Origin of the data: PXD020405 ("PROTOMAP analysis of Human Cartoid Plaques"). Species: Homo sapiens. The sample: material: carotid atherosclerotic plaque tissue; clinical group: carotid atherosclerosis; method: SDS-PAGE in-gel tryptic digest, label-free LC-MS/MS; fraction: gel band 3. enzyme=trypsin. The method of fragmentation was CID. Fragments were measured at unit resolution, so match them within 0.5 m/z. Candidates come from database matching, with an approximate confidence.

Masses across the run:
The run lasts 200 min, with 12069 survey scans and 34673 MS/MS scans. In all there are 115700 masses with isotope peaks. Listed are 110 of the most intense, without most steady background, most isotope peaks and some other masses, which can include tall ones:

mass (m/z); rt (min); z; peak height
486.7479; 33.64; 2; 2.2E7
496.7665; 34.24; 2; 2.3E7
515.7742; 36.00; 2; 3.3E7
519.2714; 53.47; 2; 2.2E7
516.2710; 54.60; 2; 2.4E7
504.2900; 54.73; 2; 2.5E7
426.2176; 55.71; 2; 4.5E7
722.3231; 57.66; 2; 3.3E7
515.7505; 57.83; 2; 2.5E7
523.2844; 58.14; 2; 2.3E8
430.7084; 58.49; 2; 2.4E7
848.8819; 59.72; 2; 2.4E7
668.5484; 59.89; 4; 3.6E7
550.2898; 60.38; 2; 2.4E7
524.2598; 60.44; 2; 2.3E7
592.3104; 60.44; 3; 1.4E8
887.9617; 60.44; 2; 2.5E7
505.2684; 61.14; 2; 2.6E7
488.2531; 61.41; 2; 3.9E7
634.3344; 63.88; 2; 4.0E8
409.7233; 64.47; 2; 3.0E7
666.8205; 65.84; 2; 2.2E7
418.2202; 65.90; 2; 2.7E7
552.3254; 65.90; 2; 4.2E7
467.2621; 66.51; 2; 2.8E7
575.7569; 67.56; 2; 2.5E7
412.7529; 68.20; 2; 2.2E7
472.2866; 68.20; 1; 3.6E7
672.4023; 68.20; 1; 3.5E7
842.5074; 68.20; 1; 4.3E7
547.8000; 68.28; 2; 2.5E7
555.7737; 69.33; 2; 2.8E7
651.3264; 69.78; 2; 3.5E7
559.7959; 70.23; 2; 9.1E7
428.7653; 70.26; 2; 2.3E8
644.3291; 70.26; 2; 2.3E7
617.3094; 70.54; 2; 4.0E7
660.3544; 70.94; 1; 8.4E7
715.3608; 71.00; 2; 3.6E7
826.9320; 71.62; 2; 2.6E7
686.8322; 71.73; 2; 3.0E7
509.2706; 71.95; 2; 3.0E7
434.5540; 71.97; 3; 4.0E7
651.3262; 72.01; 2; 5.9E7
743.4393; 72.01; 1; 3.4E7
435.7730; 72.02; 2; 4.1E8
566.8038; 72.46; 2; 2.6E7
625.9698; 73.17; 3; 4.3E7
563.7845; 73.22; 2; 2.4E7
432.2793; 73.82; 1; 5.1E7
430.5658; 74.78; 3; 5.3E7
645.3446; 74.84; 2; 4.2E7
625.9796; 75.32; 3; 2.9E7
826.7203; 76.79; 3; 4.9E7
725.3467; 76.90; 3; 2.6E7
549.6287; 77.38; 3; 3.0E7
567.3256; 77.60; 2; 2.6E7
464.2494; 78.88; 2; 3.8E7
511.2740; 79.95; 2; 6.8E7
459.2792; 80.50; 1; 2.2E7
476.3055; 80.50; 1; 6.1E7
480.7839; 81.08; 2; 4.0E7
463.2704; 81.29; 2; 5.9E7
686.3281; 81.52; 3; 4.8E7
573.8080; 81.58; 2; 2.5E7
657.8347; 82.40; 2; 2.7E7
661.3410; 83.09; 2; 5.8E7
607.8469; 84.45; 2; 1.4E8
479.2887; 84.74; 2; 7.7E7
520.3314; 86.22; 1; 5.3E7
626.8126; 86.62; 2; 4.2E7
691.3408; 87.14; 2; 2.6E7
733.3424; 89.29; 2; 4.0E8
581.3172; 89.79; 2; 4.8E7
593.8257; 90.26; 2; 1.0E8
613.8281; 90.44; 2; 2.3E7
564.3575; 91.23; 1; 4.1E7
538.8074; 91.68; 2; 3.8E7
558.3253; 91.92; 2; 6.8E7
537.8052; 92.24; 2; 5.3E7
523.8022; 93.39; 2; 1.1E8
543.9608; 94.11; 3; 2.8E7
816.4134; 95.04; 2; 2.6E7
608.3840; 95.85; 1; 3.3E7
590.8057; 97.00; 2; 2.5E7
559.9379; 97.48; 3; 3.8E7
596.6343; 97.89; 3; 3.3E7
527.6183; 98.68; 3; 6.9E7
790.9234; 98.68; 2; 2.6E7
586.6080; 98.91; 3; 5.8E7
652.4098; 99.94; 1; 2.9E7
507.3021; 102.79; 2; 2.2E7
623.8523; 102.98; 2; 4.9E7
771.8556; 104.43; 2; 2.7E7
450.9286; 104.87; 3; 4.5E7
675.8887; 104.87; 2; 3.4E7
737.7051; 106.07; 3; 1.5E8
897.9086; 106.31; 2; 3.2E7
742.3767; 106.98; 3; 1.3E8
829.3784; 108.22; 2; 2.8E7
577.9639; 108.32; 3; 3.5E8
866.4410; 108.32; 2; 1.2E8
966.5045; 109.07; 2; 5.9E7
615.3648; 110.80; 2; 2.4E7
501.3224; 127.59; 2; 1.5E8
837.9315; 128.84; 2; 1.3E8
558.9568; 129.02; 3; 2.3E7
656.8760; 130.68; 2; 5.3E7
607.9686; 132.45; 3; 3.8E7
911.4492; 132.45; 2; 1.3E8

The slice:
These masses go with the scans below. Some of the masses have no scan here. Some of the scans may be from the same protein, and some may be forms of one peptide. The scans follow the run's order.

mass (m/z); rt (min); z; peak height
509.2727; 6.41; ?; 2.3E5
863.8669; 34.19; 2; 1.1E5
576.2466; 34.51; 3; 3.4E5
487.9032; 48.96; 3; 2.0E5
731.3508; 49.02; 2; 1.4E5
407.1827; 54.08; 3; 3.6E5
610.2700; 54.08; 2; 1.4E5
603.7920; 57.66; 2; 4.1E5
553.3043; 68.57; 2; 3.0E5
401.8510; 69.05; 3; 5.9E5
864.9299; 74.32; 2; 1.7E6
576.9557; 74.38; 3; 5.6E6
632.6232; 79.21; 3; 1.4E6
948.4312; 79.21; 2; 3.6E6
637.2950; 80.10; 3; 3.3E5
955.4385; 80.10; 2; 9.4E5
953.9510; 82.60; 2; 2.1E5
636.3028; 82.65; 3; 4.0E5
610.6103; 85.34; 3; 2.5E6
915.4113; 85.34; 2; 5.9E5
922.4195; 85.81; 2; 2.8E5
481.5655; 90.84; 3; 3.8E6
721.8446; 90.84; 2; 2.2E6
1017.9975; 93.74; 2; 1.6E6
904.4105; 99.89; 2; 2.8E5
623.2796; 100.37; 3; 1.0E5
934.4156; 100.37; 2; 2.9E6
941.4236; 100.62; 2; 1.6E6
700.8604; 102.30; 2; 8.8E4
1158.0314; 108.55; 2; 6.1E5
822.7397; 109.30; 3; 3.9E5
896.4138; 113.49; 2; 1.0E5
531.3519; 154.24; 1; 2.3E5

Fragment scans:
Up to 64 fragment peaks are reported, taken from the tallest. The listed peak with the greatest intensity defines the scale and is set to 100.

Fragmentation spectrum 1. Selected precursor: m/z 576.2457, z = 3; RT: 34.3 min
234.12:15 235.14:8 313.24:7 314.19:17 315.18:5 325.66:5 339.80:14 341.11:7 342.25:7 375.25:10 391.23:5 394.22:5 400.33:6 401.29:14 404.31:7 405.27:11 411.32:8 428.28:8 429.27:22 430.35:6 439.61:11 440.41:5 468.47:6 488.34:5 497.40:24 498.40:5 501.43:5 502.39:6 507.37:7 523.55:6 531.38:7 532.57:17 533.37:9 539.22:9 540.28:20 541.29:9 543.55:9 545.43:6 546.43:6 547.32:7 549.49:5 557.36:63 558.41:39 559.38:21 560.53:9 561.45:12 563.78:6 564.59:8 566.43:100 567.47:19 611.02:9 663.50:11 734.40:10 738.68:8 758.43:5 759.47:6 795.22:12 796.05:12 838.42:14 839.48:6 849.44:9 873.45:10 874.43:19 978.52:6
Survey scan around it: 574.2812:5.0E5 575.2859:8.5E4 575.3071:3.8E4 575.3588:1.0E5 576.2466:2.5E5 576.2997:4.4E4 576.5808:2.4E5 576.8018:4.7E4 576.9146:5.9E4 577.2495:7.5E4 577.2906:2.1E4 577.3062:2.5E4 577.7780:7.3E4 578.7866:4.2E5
Proposed peptides: unassigned

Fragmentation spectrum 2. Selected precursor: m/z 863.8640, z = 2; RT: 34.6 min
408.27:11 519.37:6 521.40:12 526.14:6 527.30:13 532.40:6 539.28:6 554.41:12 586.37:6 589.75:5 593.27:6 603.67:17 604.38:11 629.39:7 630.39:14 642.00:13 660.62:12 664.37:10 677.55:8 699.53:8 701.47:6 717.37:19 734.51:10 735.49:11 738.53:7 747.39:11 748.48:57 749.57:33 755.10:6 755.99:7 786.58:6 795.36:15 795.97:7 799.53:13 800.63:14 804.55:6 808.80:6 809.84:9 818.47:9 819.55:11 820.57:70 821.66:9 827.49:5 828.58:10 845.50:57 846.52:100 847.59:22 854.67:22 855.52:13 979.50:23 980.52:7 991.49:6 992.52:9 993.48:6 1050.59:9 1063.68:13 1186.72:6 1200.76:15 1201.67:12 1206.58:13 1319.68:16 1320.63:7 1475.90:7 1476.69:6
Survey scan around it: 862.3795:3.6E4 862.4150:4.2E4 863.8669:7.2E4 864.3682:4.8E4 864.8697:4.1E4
Proposed peptides:
  HNC[+57.0215]DHAEDAGVIC[+71.0371]SK	75%
From: Scavenger receptor cysteine-rich type 1 protein M130 (CD163, Q86VB7), if the peptide is right
Peaks accounted for:
408.27 11 y3
519.37 6 ?
521.40 12 y4
526.14 6 ?
527.30 13 b4
532.40 6 y10++
539.28 6 ?
554.41 12 b10++
586.37 6 ?
589.75 5 ?
593.27 6 ?
603.67 17 ?
604.38 11 ?
629.39 7 ?
630.39 14 ?
642.00 13 ?
660.62 12 ?
664.37 10 b5
677.55 8 y6
699.53 8 ?
701.47 6 ?
717.37 19 b6-H2O
734.51 10 ?
735.49 11 b6
738.53 7 ?
747.39 11 b13++
748.48 57 y7
749.57 33 y7 isotope
755.10 6 ?
755.99 7 ?
786.58 6 y14-H2O++
795.36 15 ?
795.97 7 ?
799.53 13 ?
800.63 14 ?
804.55 6 ?
808.80 6 ?
809.84 9 ?
818.47 9 ?
819.55 11 ?
820.57 70 ?
821.66 9 ?
827.49 5 ?
828.58 10 ?
845.50 57 y8-H2O
846.52 100 y8-NH3 or b7-H2O
847.59 22 ?
854.67 22 ?
855.52 13 ?
979.50 23 b8
980.52 7 b8 isotope
991.49 6 ?
992.52 9 y9
993.48 6 y9 isotope
1050.59 9 b9
1063.68 13 y10
1186.72 6 ?
1200.76 15 y11
1201.67 12 y11 isotope
1206.58 13 b11
1319.68 16 b12
1320.63 7 b12 isotope
1475.90 7 ?
1476.69 6 ?

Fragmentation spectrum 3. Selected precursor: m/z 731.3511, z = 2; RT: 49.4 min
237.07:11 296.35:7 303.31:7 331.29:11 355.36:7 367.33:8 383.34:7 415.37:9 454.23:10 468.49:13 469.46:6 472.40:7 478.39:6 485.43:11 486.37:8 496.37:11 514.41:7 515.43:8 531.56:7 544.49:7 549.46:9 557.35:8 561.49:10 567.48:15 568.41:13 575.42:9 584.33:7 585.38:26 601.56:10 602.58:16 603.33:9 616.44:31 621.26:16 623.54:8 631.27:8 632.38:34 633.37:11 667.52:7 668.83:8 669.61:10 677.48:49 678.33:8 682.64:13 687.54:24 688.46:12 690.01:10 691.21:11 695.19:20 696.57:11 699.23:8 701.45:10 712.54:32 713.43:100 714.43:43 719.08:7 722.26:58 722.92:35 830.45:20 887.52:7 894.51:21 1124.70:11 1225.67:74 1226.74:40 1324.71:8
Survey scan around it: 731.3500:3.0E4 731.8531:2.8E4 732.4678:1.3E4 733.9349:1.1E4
Proposed peptides:
  HVTTEYVGPSSER	99%
From: Thrombospondin-2 (THBS2, P35442)
Peaks accounted for:
237.07 11 b2
296.35 7 ?
303.31 7 ?
331.29 11 ?
355.36 7 ?
367.33 8 ?
383.34 7 ?
415.37 9 ?
454.23 10 ?
468.49 13 ?
469.46 6 ?
472.40 7 ?
478.39 6 y4
485.43 11 ?
486.37 8 ?
496.37 11 ?
514.41 7 ?
515.43 8 ?
531.56 7 ?
544.49 7 ?
549.46 9 ?
557.35 8 y5-H2O
561.49 10 ?
567.48 15 ?
568.41 13 ?
575.42 9 y5
584.33 7 ?
585.38 26 ?
601.56 10 ?
602.58 16 ?
603.33 9 ?
616.44 31 ?
621.26 16 ?
623.54 8 ?
631.27 8 ?
632.38 34 y6
633.37 11 y6 isotope
667.52 7 ?
668.83 8 ?
669.61 10 ?
677.48 49 ?
678.33 8 ?
682.64 13 ?
687.54 24 ?
688.46 12 ?
690.01 10 ?
691.21 11 ?
695.19 20 ?
696.57 11 ?
699.23 8 ?
701.45 10 ?
712.54 32 ?
713.43 100 b6-H2O
714.43 43 b6-H2O isotope
719.08 7 ?
722.26 58 parent-H2O++
722.92 35 ?
830.45 20 b7
887.52 7 b8
894.51 21 y8
1124.70 11 y10
1225.67 74 y11
1226.74 40 y11 isotope
1324.71 8 y12

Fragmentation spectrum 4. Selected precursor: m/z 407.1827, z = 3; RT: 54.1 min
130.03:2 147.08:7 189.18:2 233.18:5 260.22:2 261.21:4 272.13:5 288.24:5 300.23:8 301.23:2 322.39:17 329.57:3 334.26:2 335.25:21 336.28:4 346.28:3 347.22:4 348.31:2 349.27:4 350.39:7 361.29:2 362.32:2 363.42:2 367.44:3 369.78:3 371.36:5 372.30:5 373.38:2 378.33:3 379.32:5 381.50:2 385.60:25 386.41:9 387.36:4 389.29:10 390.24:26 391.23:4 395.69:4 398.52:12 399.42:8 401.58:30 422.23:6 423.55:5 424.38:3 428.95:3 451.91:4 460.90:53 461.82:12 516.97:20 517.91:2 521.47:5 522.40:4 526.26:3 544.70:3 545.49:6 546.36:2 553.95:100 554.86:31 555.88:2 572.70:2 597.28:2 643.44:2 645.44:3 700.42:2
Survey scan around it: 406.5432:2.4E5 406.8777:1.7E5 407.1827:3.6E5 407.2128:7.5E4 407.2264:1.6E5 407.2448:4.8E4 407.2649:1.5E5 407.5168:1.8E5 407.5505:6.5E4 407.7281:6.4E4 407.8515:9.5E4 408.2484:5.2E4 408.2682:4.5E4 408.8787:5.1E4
Proposed peptides:
  IWM[+15.9949]DHVSC[+57.0215]R	99%
From: Scavenger receptor cysteine-rich type 1 protein M130 (CD163, Q86VB7)
Peaks accounted for:
130.03 2 ?
147.08 7 ?
189.18 2 ?
233.18 5 ?
260.22 2 ?
261.21 4 ?
272.13 5 ?
288.24 5 ?
300.23 8 b2
301.23 2 ?
322.39 17 ?
329.57 3 ?
334.26 2 ?
335.25 21 y2
336.28 4 ?
346.28 3 ?
347.22 4 ?
348.31 2 ?
349.27 4 ?
350.39 7 ?
361.29 2 ?
362.32 2 ?
363.42 2 ?
367.44 3 ?
369.78 3 ?
371.36 5 ?
372.30 5 ?
373.38 2 ?
378.33 3 ?
379.32 5 ?
381.50 2 ?
385.60 25 ?
386.41 9 ?
387.36 4 ?
389.29 10 ?
390.24 26 ?
391.23 4 ?
395.69 4 ?
398.52 12 ?
399.42 8 ?
401.58 30 parent-H2O+++
422.23 6 y3
423.55 5 ?
424.38 3 ?
428.95 3 ?
451.91 4 ?
460.90 53 y7++
461.82 12 ?
516.97 20 ?
517.91 2 ?
521.47 5 ?
522.40 4 ?
526.26 3 ?
544.70 3 ?
545.49 6 ?
546.36 2 ?
553.95 100 y8++
554.86 31 ?
555.88 2 ?
572.70 2 ?
597.28 2 ?
643.44 2 ?
645.44 3 ?
700.42 2 ?

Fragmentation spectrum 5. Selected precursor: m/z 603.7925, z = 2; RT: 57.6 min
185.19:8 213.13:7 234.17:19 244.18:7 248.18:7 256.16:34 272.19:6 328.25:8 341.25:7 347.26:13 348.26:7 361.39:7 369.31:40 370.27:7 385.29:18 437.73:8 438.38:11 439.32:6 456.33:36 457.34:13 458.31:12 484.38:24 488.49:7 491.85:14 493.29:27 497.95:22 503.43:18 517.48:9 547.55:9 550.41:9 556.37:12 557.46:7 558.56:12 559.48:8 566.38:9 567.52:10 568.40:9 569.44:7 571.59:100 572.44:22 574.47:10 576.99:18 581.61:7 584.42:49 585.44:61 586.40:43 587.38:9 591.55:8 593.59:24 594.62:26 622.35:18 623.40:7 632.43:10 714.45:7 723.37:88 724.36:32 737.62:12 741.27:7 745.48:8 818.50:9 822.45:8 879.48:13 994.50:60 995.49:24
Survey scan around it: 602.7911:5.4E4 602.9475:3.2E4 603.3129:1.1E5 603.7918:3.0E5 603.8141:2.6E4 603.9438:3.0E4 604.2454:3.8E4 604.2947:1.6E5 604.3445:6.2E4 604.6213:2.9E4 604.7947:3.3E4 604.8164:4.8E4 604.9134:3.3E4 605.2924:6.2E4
Proposed peptides:
  LVDGVTEC[+71.0371]SGR	70%
From: Scavenger receptor cysteine-rich type 1 protein M130 (CD163, Q86VB7), if the peptide is right
Peaks accounted for:
185.19 8 a2
213.13 7 b2
234.17 19 ?
244.18 7 ?
248.18 7 ?
256.16 34 ?
272.19 6 ?
328.25 8 b3
341.25 7 ?
347.26 13 ?
348.26 7 ?
361.39 7 ?
369.31 40 ?
370.27 7 ?
385.29 18 b4
437.73 8 ?
438.38 11 ?
439.32 6 ?
456.33 36 ?
457.34 13 ?
458.31 12 ?
484.38 24 b5
488.49 7 ?
491.85 14 ?
493.29 27 y4
497.95 22 y9++
503.43 18 ?
517.48 9 ?
547.55 9 y10++
550.41 9 ?
556.37 12 ?
557.46 7 ?
558.56 12 ?
559.48 8 ?
566.38 9 ?
567.52 10 ?
568.40 9 ?
569.44 7 ?
571.59 100 ?
572.44 22 ?
574.47 10 ?
576.99 18 ?
581.61 7 ?
584.42 49 ?
585.44 61 b6
586.40 43 ?
587.38 9 ?
591.55 8 ?
593.59 24 ?
594.62 26 ?
622.35 18 y5
623.40 7 y5 isotope
632.43 10 ?
714.45 7 b7
723.37 88 y6
724.36 32 y6 isotope
737.62 12 ?
741.27 7 ?
745.48 8 ?
818.50 9 ?
822.45 8 y7
879.48 13 y8
994.50 60 y9
995.49 24 y9 isotope

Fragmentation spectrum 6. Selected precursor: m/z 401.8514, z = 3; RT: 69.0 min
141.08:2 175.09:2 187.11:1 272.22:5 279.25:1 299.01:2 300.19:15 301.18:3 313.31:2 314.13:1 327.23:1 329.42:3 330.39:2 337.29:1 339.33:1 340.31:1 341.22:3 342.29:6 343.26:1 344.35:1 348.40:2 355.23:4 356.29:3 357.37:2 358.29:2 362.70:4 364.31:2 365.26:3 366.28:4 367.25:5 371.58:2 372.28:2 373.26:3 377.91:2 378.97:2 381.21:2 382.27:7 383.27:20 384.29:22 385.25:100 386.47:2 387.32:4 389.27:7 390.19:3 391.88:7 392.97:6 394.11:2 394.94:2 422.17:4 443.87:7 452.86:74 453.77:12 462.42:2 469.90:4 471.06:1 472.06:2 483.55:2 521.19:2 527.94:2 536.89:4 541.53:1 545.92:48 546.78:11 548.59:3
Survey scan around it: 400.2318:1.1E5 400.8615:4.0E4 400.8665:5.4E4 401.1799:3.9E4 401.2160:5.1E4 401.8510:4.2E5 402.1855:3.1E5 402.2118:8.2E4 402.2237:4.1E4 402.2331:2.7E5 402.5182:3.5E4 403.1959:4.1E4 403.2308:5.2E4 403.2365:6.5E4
Compared with scan 4, this peptide measures about 15.99 Da lighter. The peaks in common include that scan's b2 and y3. Shifted by that mass, divided by the ion's charge: scan 4's y7++ to 452.86, y8++ to 545.92.
Proposed peptides:
  IWMDHVSC[+57.0215]R	98%
From: Scavenger receptor cysteine-rich type 1 protein M130 (CD163, Q86VB7)
Peaks accounted for:
141.08 2 ?
175.09 2 y1
187.11 1 ?
272.22 5 ?
279.25 1 ?
299.01 2 ?
300.19 15 b2
301.18 3 ?
313.31 2 ?
314.13 1 ?
327.23 1 ?
329.42 3 ?
330.39 2 ?
337.29 1 ?
339.33 1 ?
340.31 1 ?
341.22 3 ?
342.29 6 ?
343.26 1 ?
344.35 1 ?
348.40 2 ?
355.23 4 ?
356.29 3 ?
357.37 2 ?
358.29 2 ?
362.70 4 ?
364.31 2 ?
365.26 3 ?
366.28 4 ?
367.25 5 ?
371.58 2 ?
372.28 2 ?
373.26 3 ?
377.91 2 ?
378.97 2 ?
381.21 2 ?
382.27 7 ?
383.27 20 ?
384.29 22 ?
385.25 100 ?
386.47 2 ?
387.32 4 ?
389.27 7 ?
390.19 3 ?
391.88 7 ?
392.97 6 ?
394.11 2 ?
394.94 2 ?
422.17 4 y3
443.87 7 ?
452.86 74 y7++
453.77 12 ?
462.42 2 ?
469.90 4 ?
471.06 1 ?
472.06 2 ?
483.55 2 ?
521.19 2 ?
527.94 2 ?
536.89 4 ?
541.53 1 ?
545.92 48 y8++
546.78 11 ?
548.59 3 ?

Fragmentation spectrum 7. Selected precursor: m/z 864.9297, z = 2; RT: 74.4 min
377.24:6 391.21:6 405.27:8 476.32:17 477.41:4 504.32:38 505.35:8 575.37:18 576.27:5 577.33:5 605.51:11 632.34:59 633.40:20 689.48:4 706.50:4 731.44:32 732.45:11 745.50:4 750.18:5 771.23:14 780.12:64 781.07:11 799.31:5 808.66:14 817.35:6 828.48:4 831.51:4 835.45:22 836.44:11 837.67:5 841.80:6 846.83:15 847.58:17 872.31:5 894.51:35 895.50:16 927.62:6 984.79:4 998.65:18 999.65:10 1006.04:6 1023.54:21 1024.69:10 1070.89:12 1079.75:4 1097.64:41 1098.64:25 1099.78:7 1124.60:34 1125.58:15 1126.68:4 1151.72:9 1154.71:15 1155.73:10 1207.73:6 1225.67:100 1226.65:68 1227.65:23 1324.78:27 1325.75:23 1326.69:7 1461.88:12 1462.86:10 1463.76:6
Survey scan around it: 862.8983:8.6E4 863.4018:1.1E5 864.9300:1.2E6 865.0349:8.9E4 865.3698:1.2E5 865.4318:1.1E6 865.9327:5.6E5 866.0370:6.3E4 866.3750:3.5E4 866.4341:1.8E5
Relative to scan 3, this peptide measures about 267.16 Da heavier. Shared peaks include that scan's y5, y6, y8, y10, y11 and y12. Shifted by that mass: that scan's b2 to 504.32 (b5 here), b7 to 1097.64 (b10 here), b8 to 1154.71 (b11 here).
Proposed peptides:
  LGPHVTTEYVGPSSER	99%
From: Thrombospondin-2 (THBS2, P35442)
Peaks accounted for:
377.24 6 a4
391.21 6 y3
405.27 8 b4
476.32 17 a5
477.41 4 ?
504.32 38 b5
505.35 8 b5 isotope
575.37 18 y5
576.27 5 y5 isotope
577.33 5 ?
605.51 11 b6
632.34 59 y6
633.40 20 y6 isotope
689.48 4 b7-NH3
706.50 4 b7
731.44 32 y7
732.45 11 y7 isotope
745.50 4 ?
750.18 5 ?
771.23 14 ?
780.12 64 y14++
781.07 11 ?
799.31 5 ?
808.66 14 y15++
817.35 6 b8-H2O
828.48 4 ?
831.51 4 ?
835.45 22 b8
836.44 11 b8 isotope
837.67 5 ?
841.80 6 ?
846.83 15 ?
847.58 17 ?
872.31 5 ?
894.51 35 y8
895.50 16 y8 isotope
927.62 6 ?
984.79 4 ?
998.65 18 b9
999.65 10 b9 isotope
1006.04 6 ?
1023.54 21 y9
1024.69 10 y9 isotope
1070.89 12 ?
1079.75 4 b10-H2O
1097.64 41 b10
1098.64 25 b10 isotope
1099.78 7 ?
1124.60 34 y10
1125.58 15 y10 isotope
1126.68 4 ?
1151.72 9 ?
1154.71 15 b11
1155.73 10 b11 isotope
1207.73 6 y11-H2O
1225.67 100 y11
1226.65 68 y11 isotope
1227.65 23 ?
1324.78 27 y12
1325.75 23 y12 isotope
1326.69 7 ?
1461.88 12 y13
1462.86 10 y13 isotope
1463.76 6 ?

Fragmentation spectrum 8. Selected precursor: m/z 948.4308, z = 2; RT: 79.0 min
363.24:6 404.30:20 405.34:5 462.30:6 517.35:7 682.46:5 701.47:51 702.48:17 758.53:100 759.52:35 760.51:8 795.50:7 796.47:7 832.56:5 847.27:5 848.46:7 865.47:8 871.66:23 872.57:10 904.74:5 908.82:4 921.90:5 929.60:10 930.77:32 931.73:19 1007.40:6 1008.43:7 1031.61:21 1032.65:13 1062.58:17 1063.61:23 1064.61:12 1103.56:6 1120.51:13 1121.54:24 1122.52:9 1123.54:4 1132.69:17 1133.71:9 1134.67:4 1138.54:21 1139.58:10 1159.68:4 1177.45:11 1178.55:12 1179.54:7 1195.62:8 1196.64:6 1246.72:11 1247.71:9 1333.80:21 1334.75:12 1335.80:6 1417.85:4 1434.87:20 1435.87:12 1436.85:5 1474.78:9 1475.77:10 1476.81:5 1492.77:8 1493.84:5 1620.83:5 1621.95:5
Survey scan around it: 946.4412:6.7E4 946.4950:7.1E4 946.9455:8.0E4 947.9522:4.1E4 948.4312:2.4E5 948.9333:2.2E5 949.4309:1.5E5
Proposed peptides:
  SC[+57.0215]DVTSNTC[+57.0215]LGPSIQTR	99%
From: Thrombospondin-2 (THBS2, P35442)
Peaks accounted for:
363.24 6 b3
404.30 20 y3
405.34 5 y3 isotope
462.30 6 b4
517.35 7 y4
682.46 5 ?
701.47 51 y6
702.48 17 y6 isotope
758.53 100 y7
759.52 35 y7 isotope
760.51 8 ?
795.50 7 ?
796.47 7 ?
832.56 5 ?
847.27 5 b8-H2O
848.46 7 b8-NH3
865.47 8 b8
871.66 23 y8
872.57 10 y8 isotope
904.74 5 ?
908.82 4 ?
921.90 5 ?
929.60 10 ?
930.77 32 ?
931.73 19 ?
1007.40 6 b9-H2O
1008.43 7 b9-NH3
1031.61 21 y9
1032.65 13 y9 isotope
1062.58 17 ?
1063.61 23 ?
1064.61 12 ?
1103.56 6 ?
1120.51 13 b10-H2O
1121.54 24 b10-NH3
1122.52 9 b10-NH3 isotope
1123.54 4 ?
1132.69 17 y10
1133.71 9 y10 isotope
1134.67 4 ?
1138.54 21 b10
1139.58 10 b10 isotope
1159.68 4 ?
1177.45 11 ?
1178.55 12 b11-NH3
1179.54 7 b11-NH3 isotope
1195.62 8 b11
1196.64 6 b11 isotope
1246.72 11 y11
1247.71 9 y11 isotope
1333.80 21 y12
1334.75 12 y12 isotope
1335.80 6 ?
1417.85 4 y13-NH3
1434.87 20 y13
1435.87 12 y13 isotope
1436.85 5 ?
1474.78 9 b14-H2O
1475.77 10 b14-NH3
1476.81 5 b14-NH3 isotope
1492.77 8 b14
1493.84 5 b14 isotope
1620.83 5 b15
1621.95 5 b15 isotope

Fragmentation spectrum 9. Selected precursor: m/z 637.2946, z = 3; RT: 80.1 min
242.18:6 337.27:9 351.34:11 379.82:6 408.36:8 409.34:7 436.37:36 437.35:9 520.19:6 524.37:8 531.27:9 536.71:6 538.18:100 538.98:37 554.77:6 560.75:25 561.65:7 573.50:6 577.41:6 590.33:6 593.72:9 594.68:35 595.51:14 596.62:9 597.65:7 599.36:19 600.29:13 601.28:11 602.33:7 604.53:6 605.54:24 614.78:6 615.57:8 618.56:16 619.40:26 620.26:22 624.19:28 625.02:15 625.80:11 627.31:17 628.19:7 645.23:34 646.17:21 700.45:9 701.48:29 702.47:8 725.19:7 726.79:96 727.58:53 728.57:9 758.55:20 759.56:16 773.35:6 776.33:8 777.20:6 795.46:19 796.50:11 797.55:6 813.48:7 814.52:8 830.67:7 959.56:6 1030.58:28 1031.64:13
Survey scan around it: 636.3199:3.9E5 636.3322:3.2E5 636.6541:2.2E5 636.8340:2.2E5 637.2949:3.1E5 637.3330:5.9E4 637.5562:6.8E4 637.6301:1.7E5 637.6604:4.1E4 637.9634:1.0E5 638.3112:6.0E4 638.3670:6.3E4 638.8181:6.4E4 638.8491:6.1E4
Proposed peptides: unknown

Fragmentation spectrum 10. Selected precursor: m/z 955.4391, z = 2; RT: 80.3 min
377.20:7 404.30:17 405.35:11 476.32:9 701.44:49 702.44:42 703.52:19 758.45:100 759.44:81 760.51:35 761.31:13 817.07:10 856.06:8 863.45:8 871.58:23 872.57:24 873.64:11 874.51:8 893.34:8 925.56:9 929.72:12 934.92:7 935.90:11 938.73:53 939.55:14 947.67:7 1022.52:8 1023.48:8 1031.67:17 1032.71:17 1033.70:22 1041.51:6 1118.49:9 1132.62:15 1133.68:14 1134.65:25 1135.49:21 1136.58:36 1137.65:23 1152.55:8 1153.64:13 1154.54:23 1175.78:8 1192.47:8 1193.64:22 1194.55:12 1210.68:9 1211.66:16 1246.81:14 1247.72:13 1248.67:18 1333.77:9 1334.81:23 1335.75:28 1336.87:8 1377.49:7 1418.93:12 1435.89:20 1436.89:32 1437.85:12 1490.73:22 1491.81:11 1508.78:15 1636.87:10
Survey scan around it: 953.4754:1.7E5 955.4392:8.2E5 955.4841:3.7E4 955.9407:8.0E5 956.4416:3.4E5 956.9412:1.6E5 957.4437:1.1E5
Proposed peptides: not identified

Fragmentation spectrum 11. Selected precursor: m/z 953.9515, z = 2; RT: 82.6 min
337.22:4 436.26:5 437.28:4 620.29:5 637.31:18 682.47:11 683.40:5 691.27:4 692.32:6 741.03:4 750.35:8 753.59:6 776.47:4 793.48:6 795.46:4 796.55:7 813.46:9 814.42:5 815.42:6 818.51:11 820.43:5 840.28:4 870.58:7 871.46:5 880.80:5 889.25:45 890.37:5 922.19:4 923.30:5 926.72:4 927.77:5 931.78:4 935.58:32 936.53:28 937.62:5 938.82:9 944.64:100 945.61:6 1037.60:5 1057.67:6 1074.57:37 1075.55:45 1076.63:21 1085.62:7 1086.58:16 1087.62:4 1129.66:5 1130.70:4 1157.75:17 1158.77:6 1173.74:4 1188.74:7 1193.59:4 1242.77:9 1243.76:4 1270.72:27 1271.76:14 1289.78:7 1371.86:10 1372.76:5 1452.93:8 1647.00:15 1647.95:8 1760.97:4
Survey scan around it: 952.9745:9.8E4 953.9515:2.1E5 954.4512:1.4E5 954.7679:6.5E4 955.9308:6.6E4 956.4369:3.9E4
Proposed peptides:
  RLASPSEETWITC[+57.0215]DNK	99%
From: Scavenger receptor cysteine-rich type 1 protein M130 (CD163, Q86VB7)
Peaks accounted for:
337.22 4 ?
436.26 5 ?
437.28 4 ?
620.29 5 y5-NH3
637.31 18 y5
682.47 11 ?
683.40 5 ?
691.27 4 ?
692.32 6 ?
741.03 4 ?
750.35 8 y6
753.59 6 ?
776.47 4 ?
793.48 6 ?
795.46 4 ?
796.55 7 ?
813.46 9 ?
814.42 5 ?
815.42 6 ?
818.51 11 ?
820.43 5 ?
840.28 4 ?
870.58 7 b8
871.46 5 ?
880.80 5 ?
889.25 45 ?
890.37 5 ?
922.19 4 ?
923.30 5 ?
926.72 4 ?
927.77 5 ?
931.78 4 ?
935.58 32 ?
936.53 28 ?
937.62 5 ?
938.82 9 ?
944.64 100 parent-H2O++
945.61 6 ?
1037.60 5 y8
1057.67 6 ?
1074.57 37 ?
1075.55 45 ?
1076.63 21 ?
1085.62 7 ?
1086.58 16 ?
1087.62 4 ?
1129.66 5 a10
1130.70 4 ?
1157.75 17 b10
1158.77 6 b10 isotope
1173.74 4 ?
1188.74 7 ?
1193.59 4 ?
1242.77 9 a11
1243.76 4 ?
1270.72 27 b11
1271.76 14 b11 isotope
1289.78 7 ?
1371.86 10 b12
1372.76 5 b12 isotope
1452.93 8 ?
1647.00 15 b14
1647.95 8 b14 isotope
1760.97 4 b15

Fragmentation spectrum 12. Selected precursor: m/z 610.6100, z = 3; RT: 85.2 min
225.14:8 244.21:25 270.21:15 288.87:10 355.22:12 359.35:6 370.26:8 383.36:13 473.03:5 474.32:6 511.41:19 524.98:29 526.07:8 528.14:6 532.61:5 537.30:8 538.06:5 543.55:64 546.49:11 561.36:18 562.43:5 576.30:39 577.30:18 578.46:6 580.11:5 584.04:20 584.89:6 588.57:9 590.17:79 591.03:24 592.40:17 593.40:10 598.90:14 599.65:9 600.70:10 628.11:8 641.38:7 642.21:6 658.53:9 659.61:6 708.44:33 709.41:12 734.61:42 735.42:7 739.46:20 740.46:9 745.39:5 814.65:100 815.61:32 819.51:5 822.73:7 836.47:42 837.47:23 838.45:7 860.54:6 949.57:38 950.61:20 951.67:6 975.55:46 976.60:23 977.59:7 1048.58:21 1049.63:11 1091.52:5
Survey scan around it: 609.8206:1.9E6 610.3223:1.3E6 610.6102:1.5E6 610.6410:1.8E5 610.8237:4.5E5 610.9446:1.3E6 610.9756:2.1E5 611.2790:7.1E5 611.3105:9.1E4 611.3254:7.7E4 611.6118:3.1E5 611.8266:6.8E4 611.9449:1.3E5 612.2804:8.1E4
Proposed peptides:
  TTC[+57.0215]WDGKLEYPTC[+57.0215]AK	90%
From: Complement factor H (CFH, P08603) (or a close relative)
Peaks accounted for:
225.14 8 ?
244.21 25 ?
270.21 15 ?
288.87 10 y5++
355.22 12 ?
359.35 6 ?
370.26 8 y6++
383.36 13 ?
473.03 5 ?
474.32 6 ?
511.41 19 ?
524.98 29 ?
526.07 8 ?
528.14 6 ?
532.61 5 ?
537.30 8 ?
538.06 5 ?
543.55 64 y13+++
546.49 11 b9++ or y9-H2O++
561.36 18 ?
562.43 5 ?
576.30 39 y5
577.30 18 y5 isotope
578.46 6 ?
580.11 5 ?
584.04 20 y10++
584.89 6 ?
588.57 9 ?
590.17 79 ?
591.03 24 ?
592.40 17 ?
593.40 10 ?
598.90 14 ?
599.65 9 ?
600.70 10 ?
628.11 8 b10++
641.38 7 y11++
642.21 6 ?
658.53 9 ?
659.61 6 ?
708.44 33 ?
709.41 12 ?
734.61 42 y12++
735.42 7 ?
739.46 20 y6
740.46 9 y6 isotope
745.39 5 ?
814.65 100 y13++
815.61 32 ?
819.51 5 ?
822.73 7 ?
836.47 42 ?
837.47 23 ?
838.45 7 ?
860.54 6 ?
949.57 38 ?
950.61 20 ?
951.67 6 ?
975.55 46 ?
976.60 23 ?
977.59 7 ?
1048.58 21 ?
1049.63 11 ?
1091.52 5 b9

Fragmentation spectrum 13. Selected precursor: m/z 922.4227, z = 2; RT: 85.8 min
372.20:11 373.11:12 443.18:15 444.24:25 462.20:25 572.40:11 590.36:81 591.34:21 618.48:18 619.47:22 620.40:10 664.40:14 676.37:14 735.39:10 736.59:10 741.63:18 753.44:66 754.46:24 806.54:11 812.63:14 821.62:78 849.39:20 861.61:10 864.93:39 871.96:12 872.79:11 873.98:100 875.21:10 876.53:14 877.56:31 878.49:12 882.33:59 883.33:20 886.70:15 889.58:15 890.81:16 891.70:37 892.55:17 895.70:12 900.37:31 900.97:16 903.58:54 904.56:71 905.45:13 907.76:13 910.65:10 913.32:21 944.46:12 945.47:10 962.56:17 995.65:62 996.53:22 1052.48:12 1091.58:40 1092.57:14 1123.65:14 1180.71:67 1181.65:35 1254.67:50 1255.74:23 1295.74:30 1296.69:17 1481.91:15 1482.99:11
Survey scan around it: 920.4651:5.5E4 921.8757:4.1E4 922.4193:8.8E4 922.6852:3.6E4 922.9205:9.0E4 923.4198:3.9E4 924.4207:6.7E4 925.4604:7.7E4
Against scan 12, the neutral mass is about 14.02 Da heavier. Shared peaks include scan 12's b9. Moved by the same mass, divided by the ion's charge: that scan's y5 to 590.36, y6 to 753.44, y12++ to 741.63, y13++ to 821.62.
Proposed peptides:
  TTC[+57.0215]WDGKLEYPTC[+71.0371]AK	70%
From: Complement factor H (CFH, P08603) (or a close relative), if the peptide is right
Peaks accounted for:
372.20 11 ?
373.11 12 ?
443.18 15 ?
444.24 25 ?
462.20 25 ?
572.40 11 y5-H2O
590.36 81 y5
591.34 21 y5 isotope
618.48 18 ?
619.47 22 ?
620.40 10 ?
664.40 14 b5
676.37 14 b11++
735.39 10 y6-H2O
736.59 10 ?
741.63 18 y12++
753.44 66 y6
754.46 24 y6 isotope
806.54 11 ?
812.63 14 ?
821.62 78 y13++
849.39 20 b7
861.61 10 ?
864.93 39 ?
871.96 12 y14++
872.79 11 ?
873.98 100 ?
875.21 10 ?
876.53 14 ?
877.56 31 ?
878.49 12 ?
882.33 59 y7
883.33 20 y7 isotope
886.70 15 ?
889.58 15 ?
890.81 16 ?
891.70 37 ?
892.55 17 ?
895.70 12 ?
900.37 31 ?
900.97 16 ?
903.58 54 ?
904.56 71 ?
905.45 13 ?
907.76 13 ?
910.65 10 ?
913.32 21 ?
944.46 12 b8-H2O
945.47 10 ?
962.56 17 b8
995.65 62 y8
996.53 22 y8 isotope
1052.48 12 ?
1091.58 40 b9
1092.57 14 b9 isotope
1123.65 14 y9
1180.71 67 y10
1181.65 35 y10 isotope
1254.67 50 b10
1255.74 23 b10 isotope
1295.74 30 y11
1296.69 17 y11 isotope
1481.91 15 y12
1482.99 11 y12 isotope

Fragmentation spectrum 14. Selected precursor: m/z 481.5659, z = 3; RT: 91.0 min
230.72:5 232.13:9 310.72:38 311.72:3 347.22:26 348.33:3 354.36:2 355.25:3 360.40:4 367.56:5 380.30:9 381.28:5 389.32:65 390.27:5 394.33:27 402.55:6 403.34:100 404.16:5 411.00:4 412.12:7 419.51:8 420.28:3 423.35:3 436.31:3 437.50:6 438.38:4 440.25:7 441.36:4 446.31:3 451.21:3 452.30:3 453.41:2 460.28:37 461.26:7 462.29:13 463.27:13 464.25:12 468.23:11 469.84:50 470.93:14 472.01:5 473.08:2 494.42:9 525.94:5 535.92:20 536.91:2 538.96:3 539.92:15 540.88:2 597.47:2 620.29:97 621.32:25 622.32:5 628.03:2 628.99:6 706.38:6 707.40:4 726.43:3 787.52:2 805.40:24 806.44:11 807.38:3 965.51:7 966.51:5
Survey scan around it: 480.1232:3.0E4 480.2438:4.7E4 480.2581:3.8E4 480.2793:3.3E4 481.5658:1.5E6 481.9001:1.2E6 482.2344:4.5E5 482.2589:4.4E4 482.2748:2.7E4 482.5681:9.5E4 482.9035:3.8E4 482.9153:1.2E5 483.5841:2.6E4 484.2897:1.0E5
Proposed peptides:
  EGWIHTVC[+57.0215]IN[+0.9840]GR	90%
From: Complement factor H (CFH, P08603)
Peaks accounted for:
230.72 5 ?
232.13 9 y2
310.72 38 y5++
311.72 3 ?
347.22 26 y3
348.33 3 ?
354.36 2 ?
355.25 3 b3-H2O
360.40 4 y6++
367.56 5 ?
380.30 9 ?
381.28 5 ?
389.32 65 ?
390.27 5 ?
394.33 27 ?
402.55 6 ?
403.34 100 b7-H2O++
404.16 5 ?
411.00 4 ?
412.12 7 ?
419.51 8 y10+++
420.28 3 ?
423.35 3 ?
436.31 3 ?
437.50 6 ?
438.38 4 ?
440.25 7 ?
441.36 4 ?
446.31 3 ?
451.21 3 ?
452.30 3 ?
453.41 2 ?
460.28 37 y4
461.26 7 y4 isotope
462.29 13 ?
463.27 13 ?
464.25 12 ?
468.23 11 b4-H2O
469.84 50 ?
470.93 14 ?
472.01 5 ?
473.08 2 ?
494.42 9 ?
525.94 5 ?
535.92 20 y9++
536.91 2 ?
538.96 3 ?
539.92 15 b9-H2O++
540.88 2 ?
597.47 2 ?
620.29 97 y5
621.32 25 y5 isotope
622.32 5 ?
628.03 2 ?
628.99 6 y10++
706.38 6 ?
707.40 4 ?
726.43 3 ?
787.52 2 ?
805.40 24 b7-H2O
806.44 11 b7-H2O isotope
807.38 3 ?
965.51 7 ?
966.51 5 ?

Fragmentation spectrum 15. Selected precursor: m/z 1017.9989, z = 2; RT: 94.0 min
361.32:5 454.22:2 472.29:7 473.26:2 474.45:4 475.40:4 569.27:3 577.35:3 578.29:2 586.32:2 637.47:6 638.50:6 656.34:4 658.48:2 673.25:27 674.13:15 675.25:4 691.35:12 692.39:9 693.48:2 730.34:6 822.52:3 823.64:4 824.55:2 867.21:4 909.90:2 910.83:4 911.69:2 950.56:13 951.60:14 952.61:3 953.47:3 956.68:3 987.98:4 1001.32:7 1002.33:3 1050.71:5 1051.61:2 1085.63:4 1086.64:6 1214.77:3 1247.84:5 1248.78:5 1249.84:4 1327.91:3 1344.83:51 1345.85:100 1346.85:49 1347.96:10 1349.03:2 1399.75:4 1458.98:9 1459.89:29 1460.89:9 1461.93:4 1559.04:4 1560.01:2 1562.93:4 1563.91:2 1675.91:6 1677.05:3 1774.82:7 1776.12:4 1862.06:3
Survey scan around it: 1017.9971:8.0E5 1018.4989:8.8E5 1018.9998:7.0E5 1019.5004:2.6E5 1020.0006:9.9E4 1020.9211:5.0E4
Proposed peptides:
  DTSC[+71.0371]VNPPTVQNAYIVSR	70%
From: Complement factor H (CFH, P08603), if the peptide is right
Peaks accounted for:
361.32 5 y3
454.22 2 ?
472.29 7 ?
473.26 2 ?
474.45 4 y4
475.40 4 ?
569.27 3 ?
577.35 3 b5
578.29 2 ?
586.32 2 ?
637.47 6 y5
638.50 6 ?
656.34 4 ?
658.48 2 ?
673.25 27 y12++ or b6-H2O
674.13 15 ?
675.25 4 ?
691.35 12 b6
692.39 9 ?
693.48 2 ?
730.34 6 ?
822.52 3 y7
823.64 4 ?
824.55 2 ?
867.21 4 ?
909.90 2 ?
910.83 4 ?
911.69 2 ?
950.56 13 y8
951.60 14 y17-H2O++
952.61 3 ?
953.47 3 ?
956.68 3 ?
987.98 4 ?
1001.32 7 ?
1002.33 3 ?
1050.71 5 ?
1051.61 2 ?
1085.63 4 b10
1086.64 6 ?
1214.77 3 ?
1247.84 5 y11
1248.78 5 y11 isotope
1249.84 4 ?
1327.91 3 ?
1344.83 51 y12
1345.85 100 ?
1346.85 49 ?
1347.96 10 ?
1349.03 2 ?
1399.75 4 ?
1458.98 9 y13
1459.89 29 ?
1460.89 9 ?
1461.93 4 ?
1559.04 4 ?
1560.01 2 ?
1562.93 4 ?
1563.91 2 ?
1675.91 6 ?
1677.05 3 ?
1774.82 7 ?
1776.12 4 ?
1862.06 3 ?

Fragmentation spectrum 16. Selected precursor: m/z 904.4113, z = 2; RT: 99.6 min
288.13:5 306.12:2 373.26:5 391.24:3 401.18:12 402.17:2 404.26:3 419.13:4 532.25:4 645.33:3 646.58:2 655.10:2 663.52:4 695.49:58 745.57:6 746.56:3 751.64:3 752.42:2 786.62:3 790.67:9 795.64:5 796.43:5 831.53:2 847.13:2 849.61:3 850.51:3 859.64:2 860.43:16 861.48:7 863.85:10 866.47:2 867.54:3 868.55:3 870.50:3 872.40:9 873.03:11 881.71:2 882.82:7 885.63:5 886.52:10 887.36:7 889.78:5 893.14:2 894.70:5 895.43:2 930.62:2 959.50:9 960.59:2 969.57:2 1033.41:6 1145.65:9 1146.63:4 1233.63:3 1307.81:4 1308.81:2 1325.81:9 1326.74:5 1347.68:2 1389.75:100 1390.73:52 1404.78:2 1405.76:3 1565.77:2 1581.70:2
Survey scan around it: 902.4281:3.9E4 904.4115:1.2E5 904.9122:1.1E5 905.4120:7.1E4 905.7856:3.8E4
Proposed peptides:
  AM[+15.9949]SIPM[+15.9949]WVDNVQC[+57.0215]PK	99%
From: Scavenger receptor cysteine-rich type 1 protein M130 (CD163, Q86VB7)
Peaks accounted for:
288.13 5 b3-H2O
306.12 2 b3
373.26 5 ?
391.24 3 a4
401.18 12 b4-H2O
402.17 2 b4-H2O isotope
404.26 3 y3
419.13 4 b4
532.25 4 y4
645.33 3 b6-H2O
646.58 2 ?
655.10 2 ?
663.52 4 b6
695.49 58 y11++
745.57 6 y6
746.56 3 y6 isotope
751.64 3 ?
752.42 2 ?
786.62 3 ?
790.67 9 ?
795.64 5 y13++
796.43 5 ?
831.53 2 b7-H2O
847.13 2 ?
849.61 3 b7
850.51 3 ?
859.64 2 ?
860.43 16 y7
861.48 7 y7 isotope
863.85 10 ?
866.47 2 ?
867.54 3 ?
868.55 3 ?
870.50 3 ?
872.40 9 ?
873.03 11 ?
881.71 2 ?
882.82 7 ?
885.63 5 ?
886.52 10 ?
887.36 7 ?
889.78 5 ?
893.14 2 ?
894.70 5 ?
895.43 2 ?
930.62 2 b8-H2O
959.50 9 y8
960.59 2 y8 isotope
969.57 2 ?
1033.41 6 ?
1145.65 9 y9
1146.63 4 y9 isotope
1233.63 3 ?
1307.81 4 ?
1308.81 2 ?
1325.81 9 ?
1326.74 5 ?
1347.68 2 ?
1389.75 100 y11
1390.73 52 y11 isotope
1404.78 2 b12
1405.76 3 ?
1565.77 2 ?
1581.70 2 ?

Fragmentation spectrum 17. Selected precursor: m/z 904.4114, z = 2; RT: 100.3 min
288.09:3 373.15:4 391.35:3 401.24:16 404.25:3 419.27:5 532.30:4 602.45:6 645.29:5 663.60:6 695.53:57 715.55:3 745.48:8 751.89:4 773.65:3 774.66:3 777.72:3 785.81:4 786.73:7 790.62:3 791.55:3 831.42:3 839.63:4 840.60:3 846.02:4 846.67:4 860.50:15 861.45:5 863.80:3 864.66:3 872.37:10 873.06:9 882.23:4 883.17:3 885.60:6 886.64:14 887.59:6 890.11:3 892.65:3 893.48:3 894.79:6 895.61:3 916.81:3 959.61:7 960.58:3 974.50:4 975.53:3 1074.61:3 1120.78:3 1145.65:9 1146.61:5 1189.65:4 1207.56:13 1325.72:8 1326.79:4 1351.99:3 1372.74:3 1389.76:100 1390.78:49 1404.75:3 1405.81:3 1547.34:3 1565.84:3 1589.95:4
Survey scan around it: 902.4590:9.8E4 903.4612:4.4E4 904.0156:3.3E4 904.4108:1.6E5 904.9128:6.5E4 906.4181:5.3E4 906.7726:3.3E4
Same precursor as scan 16. The peaks in common include scan 16's y3, y4, y6, y7, y8, y9, y11 and y11++.
Proposed peptides:
  AM[+15.9949]SIPM[+15.9949]WVDNVQC[+57.0215]PK	99%
From: Scavenger receptor cysteine-rich type 1 protein M130 (CD163, Q86VB7)
Peaks accounted for:
288.09 3 ?
373.15 4 ?
391.35 3 a4
401.24 16 b4-H2O
404.25 3 y3
419.27 5 b4
532.30 4 y4
602.45 6 ?
645.29 5 b6-H2O
663.60 6 ?
695.53 57 y11++
715.55 3 ?
745.48 8 y6
751.89 4 ?
773.65 3 ?
774.66 3 ?
777.72 3 ?
785.81 4 ?
786.73 7 ?
790.62 3 ?
791.55 3 ?
831.42 3 b7-H2O
839.63 4 ?
840.60 3 ?
846.02 4 ?
846.67 4 ?
860.50 15 y7
861.45 5 y7 isotope
863.80 3 ?
864.66 3 ?
872.37 10 ?
873.06 9 ?
882.23 4 ?
883.17 3 ?
885.60 6 ?
886.64 14 ?
887.59 6 ?
890.11 3 ?
892.65 3 ?
893.48 3 ?
894.79 6 ?
895.61 3 ?
916.81 3 ?
959.61 7 y8
960.58 3 y8 isotope
974.50 4 ?
975.53 3 ?
1074.61 3 ?
1120.78 3 ?
1145.65 9 y9
1146.61 5 y9 isotope
1189.65 4 ?
1207.56 13 ?
1325.72 8 ?
1326.79 4 ?
1351.99 3 ?
1372.74 3 y11-NH3
1389.76 100 y11
1390.78 49 y11 isotope
1404.75 3 b12
1405.81 3 b12 isotope
1547.34 3 ?
1565.84 3 ?
1589.95 4 y13

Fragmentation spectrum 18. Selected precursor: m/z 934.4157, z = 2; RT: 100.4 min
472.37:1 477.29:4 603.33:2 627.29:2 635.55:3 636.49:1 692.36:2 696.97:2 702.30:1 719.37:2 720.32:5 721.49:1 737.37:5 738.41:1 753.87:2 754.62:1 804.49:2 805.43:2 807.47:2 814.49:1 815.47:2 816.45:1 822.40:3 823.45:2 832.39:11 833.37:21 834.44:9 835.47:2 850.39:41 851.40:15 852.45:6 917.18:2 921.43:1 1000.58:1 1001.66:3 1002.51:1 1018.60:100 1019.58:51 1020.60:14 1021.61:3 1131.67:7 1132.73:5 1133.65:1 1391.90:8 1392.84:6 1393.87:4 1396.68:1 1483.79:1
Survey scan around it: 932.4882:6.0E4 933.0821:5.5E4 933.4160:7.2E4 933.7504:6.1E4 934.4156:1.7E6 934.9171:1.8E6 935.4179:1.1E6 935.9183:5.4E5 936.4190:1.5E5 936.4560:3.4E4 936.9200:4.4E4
Proposed peptides:
  SC[+57.0215]DNPYIPNGDYSPLR	99%
From: Complement factor H (CFH, P08603)
Peaks accounted for:
472.37 1 y4
477.29 4 b4
603.33 2 ?
627.29 2 ?
635.55 3 y5
636.49 1 y5 isotope
692.36 2 ?
696.97 2 ?
702.30 1 ?
719.37 2 b6-H2O
720.32 5 b6-NH3
721.49 1 b6-NH3 isotope
737.37 5 b6
738.41 1 b6 isotope
753.87 2 ?
754.62 1 ?
804.49 2 ?
805.43 2 ?
807.47 2 y7
814.49 1 ?
815.47 2 ?
816.45 1 ?
822.40 3 a7
823.45 2 ?
832.39 11 b7-H2O
833.37 21 b7-NH3
834.44 9 b7-NH3 isotope
835.47 2 ?
850.39 41 b7
851.40 15 b7 isotope
852.45 6 ?
917.18 2 ?
921.43 1 ?
1000.58 1 y9-H2O
1001.66 3 y9-NH3
1002.51 1 y9-NH3 isotope
1018.60 100 y9
1019.58 51 y9 isotope
1020.60 14 ?
1021.61 3 ?
1131.67 7 y10
1132.73 5 y10 isotope
1133.65 1 ?
1391.90 8 y12
1392.84 6 y12 isotope
1393.87 4 ?
1396.68 1 b12
1483.79 1 ?

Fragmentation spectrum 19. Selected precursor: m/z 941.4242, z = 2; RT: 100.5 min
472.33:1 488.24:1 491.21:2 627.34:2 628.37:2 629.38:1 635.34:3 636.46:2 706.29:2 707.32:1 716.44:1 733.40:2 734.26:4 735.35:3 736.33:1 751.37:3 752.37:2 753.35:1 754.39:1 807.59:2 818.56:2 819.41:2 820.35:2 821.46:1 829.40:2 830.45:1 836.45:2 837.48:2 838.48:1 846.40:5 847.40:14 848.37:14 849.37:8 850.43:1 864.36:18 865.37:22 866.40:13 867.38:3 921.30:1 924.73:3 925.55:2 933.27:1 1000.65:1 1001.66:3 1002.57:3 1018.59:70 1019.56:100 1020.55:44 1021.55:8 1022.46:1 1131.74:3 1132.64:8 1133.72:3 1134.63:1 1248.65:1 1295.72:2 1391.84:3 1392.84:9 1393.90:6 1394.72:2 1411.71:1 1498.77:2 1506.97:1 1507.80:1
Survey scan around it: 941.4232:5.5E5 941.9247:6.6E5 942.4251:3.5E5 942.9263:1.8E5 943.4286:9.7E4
Proposed peptides: none found

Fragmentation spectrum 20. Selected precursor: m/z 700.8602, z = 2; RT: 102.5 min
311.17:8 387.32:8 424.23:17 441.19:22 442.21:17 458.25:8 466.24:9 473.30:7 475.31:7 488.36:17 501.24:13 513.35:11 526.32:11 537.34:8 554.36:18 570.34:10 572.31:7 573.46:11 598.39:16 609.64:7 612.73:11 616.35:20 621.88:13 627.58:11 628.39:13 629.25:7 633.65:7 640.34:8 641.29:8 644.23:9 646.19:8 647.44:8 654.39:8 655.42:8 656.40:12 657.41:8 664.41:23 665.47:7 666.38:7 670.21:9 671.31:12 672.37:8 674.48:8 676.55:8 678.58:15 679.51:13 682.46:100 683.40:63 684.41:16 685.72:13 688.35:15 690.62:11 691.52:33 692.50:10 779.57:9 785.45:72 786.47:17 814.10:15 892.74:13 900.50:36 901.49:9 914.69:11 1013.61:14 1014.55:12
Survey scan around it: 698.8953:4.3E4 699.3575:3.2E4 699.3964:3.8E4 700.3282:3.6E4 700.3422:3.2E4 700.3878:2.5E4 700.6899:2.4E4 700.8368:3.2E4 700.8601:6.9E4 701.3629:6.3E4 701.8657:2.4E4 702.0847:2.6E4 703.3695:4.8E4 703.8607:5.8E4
Proposed peptides:
  GTTQIDPN[+0.9840]WVIR	98%
From: Thrombospondin-2 (THBS2, P35442)
Peaks accounted for:
311.17 8 ?
387.32 8 y3
424.23 17 ?
441.19 22 ?
442.21 17 ?
458.25 8 ?
466.24 9 ?
473.30 7 a5
475.31 7 ?
488.36 17 ?
501.24 13 b5
513.35 11 ?
526.32 11 ?
537.34 8 ?
554.36 18 ?
570.34 10 ?
572.31 7 ?
573.46 11 y4
598.39 16 b6-H2O
609.64 7 ?
612.73 11 ?
616.35 20 b6
621.88 13 y10++
627.58 11 ?
628.39 13 ?
629.25 7 ?
633.65 7 ?
640.34 8 ?
641.29 8 ?
644.23 9 ?
646.19 8 ?
647.44 8 ?
654.39 8 ?
655.42 8 ?
656.40 12 ?
657.41 8 ?
664.41 23 ?
665.47 7 ?
666.38 7 ?
670.21 9 ?
671.31 12 ?
672.37 8 ?
674.48 8 ?
676.55 8 ?
678.58 15 ?
679.51 13 ?
682.46 100 ?
683.40 63 ?
684.41 16 ?
685.72 13 ?
688.35 15 y5
690.62 11 ?
691.52 33 parent-H2O++
692.50 10 ?
779.57 9 ?
785.45 72 y6
786.47 17 y6 isotope
814.10 15 ?
892.74 13 ?
900.50 36 y7
901.49 9 y7 isotope
914.69 11 ?
1013.61 14 y8
1014.55 12 ?

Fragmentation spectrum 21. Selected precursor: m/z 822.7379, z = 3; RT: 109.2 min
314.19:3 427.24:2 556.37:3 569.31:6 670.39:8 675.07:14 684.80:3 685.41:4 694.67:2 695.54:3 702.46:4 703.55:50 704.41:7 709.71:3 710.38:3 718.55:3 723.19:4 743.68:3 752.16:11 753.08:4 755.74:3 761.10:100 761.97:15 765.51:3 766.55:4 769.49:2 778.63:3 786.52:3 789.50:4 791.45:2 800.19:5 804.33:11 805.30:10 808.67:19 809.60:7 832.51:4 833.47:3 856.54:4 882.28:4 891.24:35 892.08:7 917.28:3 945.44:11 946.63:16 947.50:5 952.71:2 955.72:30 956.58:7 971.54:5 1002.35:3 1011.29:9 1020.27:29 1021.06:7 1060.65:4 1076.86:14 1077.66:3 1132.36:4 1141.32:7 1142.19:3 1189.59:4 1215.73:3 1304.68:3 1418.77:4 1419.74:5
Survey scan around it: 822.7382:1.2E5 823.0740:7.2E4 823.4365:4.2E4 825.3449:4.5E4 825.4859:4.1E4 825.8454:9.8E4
Proposed peptides:
  VSE[+14.0157]LEDFINGPNNAHIQQVGDR	15%
  VSELE[+14.0157]DFINGPNNAHIQQVGDR	15%
  VSELED[+14.0157]FINGPNNAHIQQVGDR	10%
From: Clathrin heavy chain 2 (CLTCL1, P53675), if the peptide is right
Peaks accounted for, assuming the first:
314.19 3 ?
427.24 2 ?
556.37 3 y5-H2O
569.31 6 ?
670.39 8 ?
675.07 14 y12++
684.80 3 ?
685.41 4 y6-NH3
694.67 2 ?
695.54 3 ?
702.46 4 y6
703.55 50 y13++
704.41 7 ?
709.71 3 ?
710.38 3 ?
718.55 3 ?
723.19 4 ?
743.68 3 ?
752.16 11 ?
753.08 4 ?
755.74 3 ?
761.10 100 ?
761.97 15 ?
765.51 3 ?
766.55 4 ?
769.49 2 ?
778.63 3 ?
786.52 3 ?
789.50 4 ?
791.45 2 ?
800.19 5 ?
804.33 11 ?
805.30 10 ?
808.67 19 ?
809.60 7 ?
832.51 4 ?
833.47 3 ?
856.54 4 ?
882.28 4 ?
891.24 35 ?
892.08 7 ?
917.28 3 ?
945.44 11 ?
946.63 16 ?
947.50 5 ?
952.71 2 ?
955.72 30 ?
956.58 7 ?
971.54 5 ?
1002.35 3 ?
1011.29 9 b18++
1020.27 29 ?
1021.06 7 ?
1060.65 4 ?
1076.86 14 ?
1077.66 3 ?
1132.36 4 ?
1141.32 7 ?
1142.19 3 ?
1189.59 4 ?
1215.73 3 b11
1304.68 3 ?
1418.77 4 ?
1419.74 5 ?

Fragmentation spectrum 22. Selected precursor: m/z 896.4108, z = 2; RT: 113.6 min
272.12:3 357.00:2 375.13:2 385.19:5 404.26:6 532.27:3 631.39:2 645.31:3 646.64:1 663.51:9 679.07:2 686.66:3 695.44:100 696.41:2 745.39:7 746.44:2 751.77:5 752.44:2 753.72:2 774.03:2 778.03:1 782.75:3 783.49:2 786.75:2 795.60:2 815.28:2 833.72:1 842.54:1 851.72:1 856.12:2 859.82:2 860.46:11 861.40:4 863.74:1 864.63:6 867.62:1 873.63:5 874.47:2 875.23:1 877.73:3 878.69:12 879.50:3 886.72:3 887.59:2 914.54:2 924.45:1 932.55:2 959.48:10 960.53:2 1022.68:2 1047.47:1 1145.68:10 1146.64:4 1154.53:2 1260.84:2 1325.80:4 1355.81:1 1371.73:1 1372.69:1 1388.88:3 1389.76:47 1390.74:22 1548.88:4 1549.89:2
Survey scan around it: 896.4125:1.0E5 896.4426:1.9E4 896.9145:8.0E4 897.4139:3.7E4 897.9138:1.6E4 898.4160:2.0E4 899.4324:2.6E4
Against scan 16, the neutral mass is about 16.00 Da lighter. The peaks in common include that scan's y3, y4, y6, y7, y8, y9, y11 and y11++. Moved by the same mass: that scan's b12 to 1388.88.
Proposed peptides:
  AMSIPM[+15.9949]WVDNVQC[+57.0215]PK	99%
From: Scavenger receptor cysteine-rich type 1 protein M130 (CD163, Q86VB7)
Peaks accounted for:
272.12 3 b3-H2O
357.00 2 ?
375.13 2 ?
385.19 5 b4-H2O
404.26 6 y3
532.27 3 y4
631.39 2 y5
645.31 3 ?
646.64 1 ?
663.51 9 ?
679.07 2 ?
686.66 3 ?
695.44 100 y11++
696.41 2 ?
745.39 7 y6
746.44 2 y6 isotope
751.77 5 ?
752.44 2 ?
753.72 2 ?
774.03 2 ?
778.03 1 ?
782.75 3 ?
783.49 2 ?
786.75 2 ?
795.60 2 ?
815.28 2 b7-H2O
833.72 1 ?
842.54 1 ?
851.72 1 ?
856.12 2 ?
859.82 2 ?
860.46 11 y7
861.40 4 y7 isotope
863.74 1 ?
864.63 6 ?
867.62 1 ?
873.63 5 ?
874.47 2 ?
875.23 1 ?
877.73 3 ?
878.69 12 ?
879.50 3 ?
886.72 3 ?
887.59 2 ?
914.54 2 b8-H2O
924.45 1 ?
932.55 2 ?
959.48 10 y8
960.53 2 y8 isotope
1022.68 2 ?
1047.47 1 ?
1145.68 10 y9
1146.64 4 y9 isotope
1154.53 2 ?
1260.84 2 ?
1325.80 4 ?
1355.81 1 ?
1371.73 1 ?
1372.69 1 ?
1388.88 3 b12
1389.76 47 y11
1390.74 22 y11 isotope
1548.88 4 b13
1549.89 2 b13 isotope

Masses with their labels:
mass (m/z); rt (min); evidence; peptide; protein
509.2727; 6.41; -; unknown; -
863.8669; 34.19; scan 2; HNC[+57.0215]DHAEDAGVIC[+71.0371]SK (uncertain); CD163, if the peptide is right
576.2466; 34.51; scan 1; unknown; -
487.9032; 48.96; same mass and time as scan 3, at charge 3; HVTTEYVGPSSER; THBS2
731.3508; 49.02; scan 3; HVTTEYVGPSSER; THBS2
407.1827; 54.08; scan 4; IWM[+15.9949]DHVSC[+57.0215]R; CD163
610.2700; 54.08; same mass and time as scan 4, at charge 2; IWM[+15.9949]DHVSC[+57.0215]R; CD163
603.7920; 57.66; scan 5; LVDGVTEC[+71.0371]SGR (uncertain); CD163, if the peptide is right
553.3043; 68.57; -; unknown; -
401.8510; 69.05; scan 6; IWMDHVSC[+57.0215]R; CD163
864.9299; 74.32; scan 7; LGPHVTTEYVGPSSER; THBS2
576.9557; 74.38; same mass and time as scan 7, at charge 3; LGPHVTTEYVGPSSER; THBS2
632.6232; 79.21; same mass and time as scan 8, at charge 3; SC[+57.0215]DVTSNTC[+57.0215]LGPSIQTR; THBS2
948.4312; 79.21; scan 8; SC[+57.0215]DVTSNTC[+57.0215]LGPSIQTR; THBS2
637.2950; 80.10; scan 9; unknown; -
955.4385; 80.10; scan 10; unknown; -
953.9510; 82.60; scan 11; RLASPSEETWITC[+57.0215]DNK; CD163
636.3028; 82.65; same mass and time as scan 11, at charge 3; RLASPSEETWITC[+57.0215]DNK; CD163
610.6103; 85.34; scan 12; TTC[+57.0215]WDGKLEYPTC[+57.0215]AK; CFH (or a close relative)
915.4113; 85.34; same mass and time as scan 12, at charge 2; TTC[+57.0215]WDGKLEYPTC[+57.0215]AK; CFH (or a close relative)
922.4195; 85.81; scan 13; TTC[+57.0215]WDGKLEYPTC[+71.0371]AK (uncertain); CFH (or a close relative), if the peptide is right
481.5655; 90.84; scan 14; EGWIHTVC[+57.0215]IN[+0.9840]GR; CFH
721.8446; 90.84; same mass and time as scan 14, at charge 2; EGWIHTVC[+57.0215]IN[+0.9840]GR; CFH
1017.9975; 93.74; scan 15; DTSC[+71.0371]VNPPTVQNAYIVSR (uncertain); CFH, if the peptide is right
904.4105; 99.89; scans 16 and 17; AM[+15.9949]SIPM[+15.9949]WVDNVQC[+57.0215]PK; CD163
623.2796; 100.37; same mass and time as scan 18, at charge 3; SC[+57.0215]DNPYIPNGDYSPLR; CFH
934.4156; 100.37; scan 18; SC[+57.0215]DNPYIPNGDYSPLR; CFH
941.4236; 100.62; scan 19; unknown; -
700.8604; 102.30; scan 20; GTTQIDPN[+0.9840]WVIR; THBS2
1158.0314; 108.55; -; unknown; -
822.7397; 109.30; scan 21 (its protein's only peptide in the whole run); VSE[+14.0157]LEDFINGPNNAHIQQVGDR (only a guess); CLTCL1, if the peptide is right (rests on one peptide)
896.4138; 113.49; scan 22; AMSIPM[+15.9949]WVDNVQC[+57.0215]PK; CD163
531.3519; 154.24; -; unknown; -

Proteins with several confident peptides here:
- Scans 3, 7, 8 and 20: 4 peptides of Thrombospondin-2 (THBS2, P35442). These scans cover residues 246-261, 407-423 and 971-982 of its 1172 residues.
- Scans 4, 6, 11, 16, 17 and 22: 3 peptides of Scavenger receptor cysteine-rich type 1 protein M130 (CD163, Q86VB7). These scans cover residues 113-121, 883-897 and 913-928 of its 1156 residues. Scans 2 and 5 may belong here too.
- Scans 12, 14 and 18: 3 peptides of Complement factor H (CFH, P08603). These scans cover residues 266-281, 785-796 and 1216-1230 of its 1231 residues. 1 of the peptides could also come from a close relative. Scans 13 and 15 may belong here too.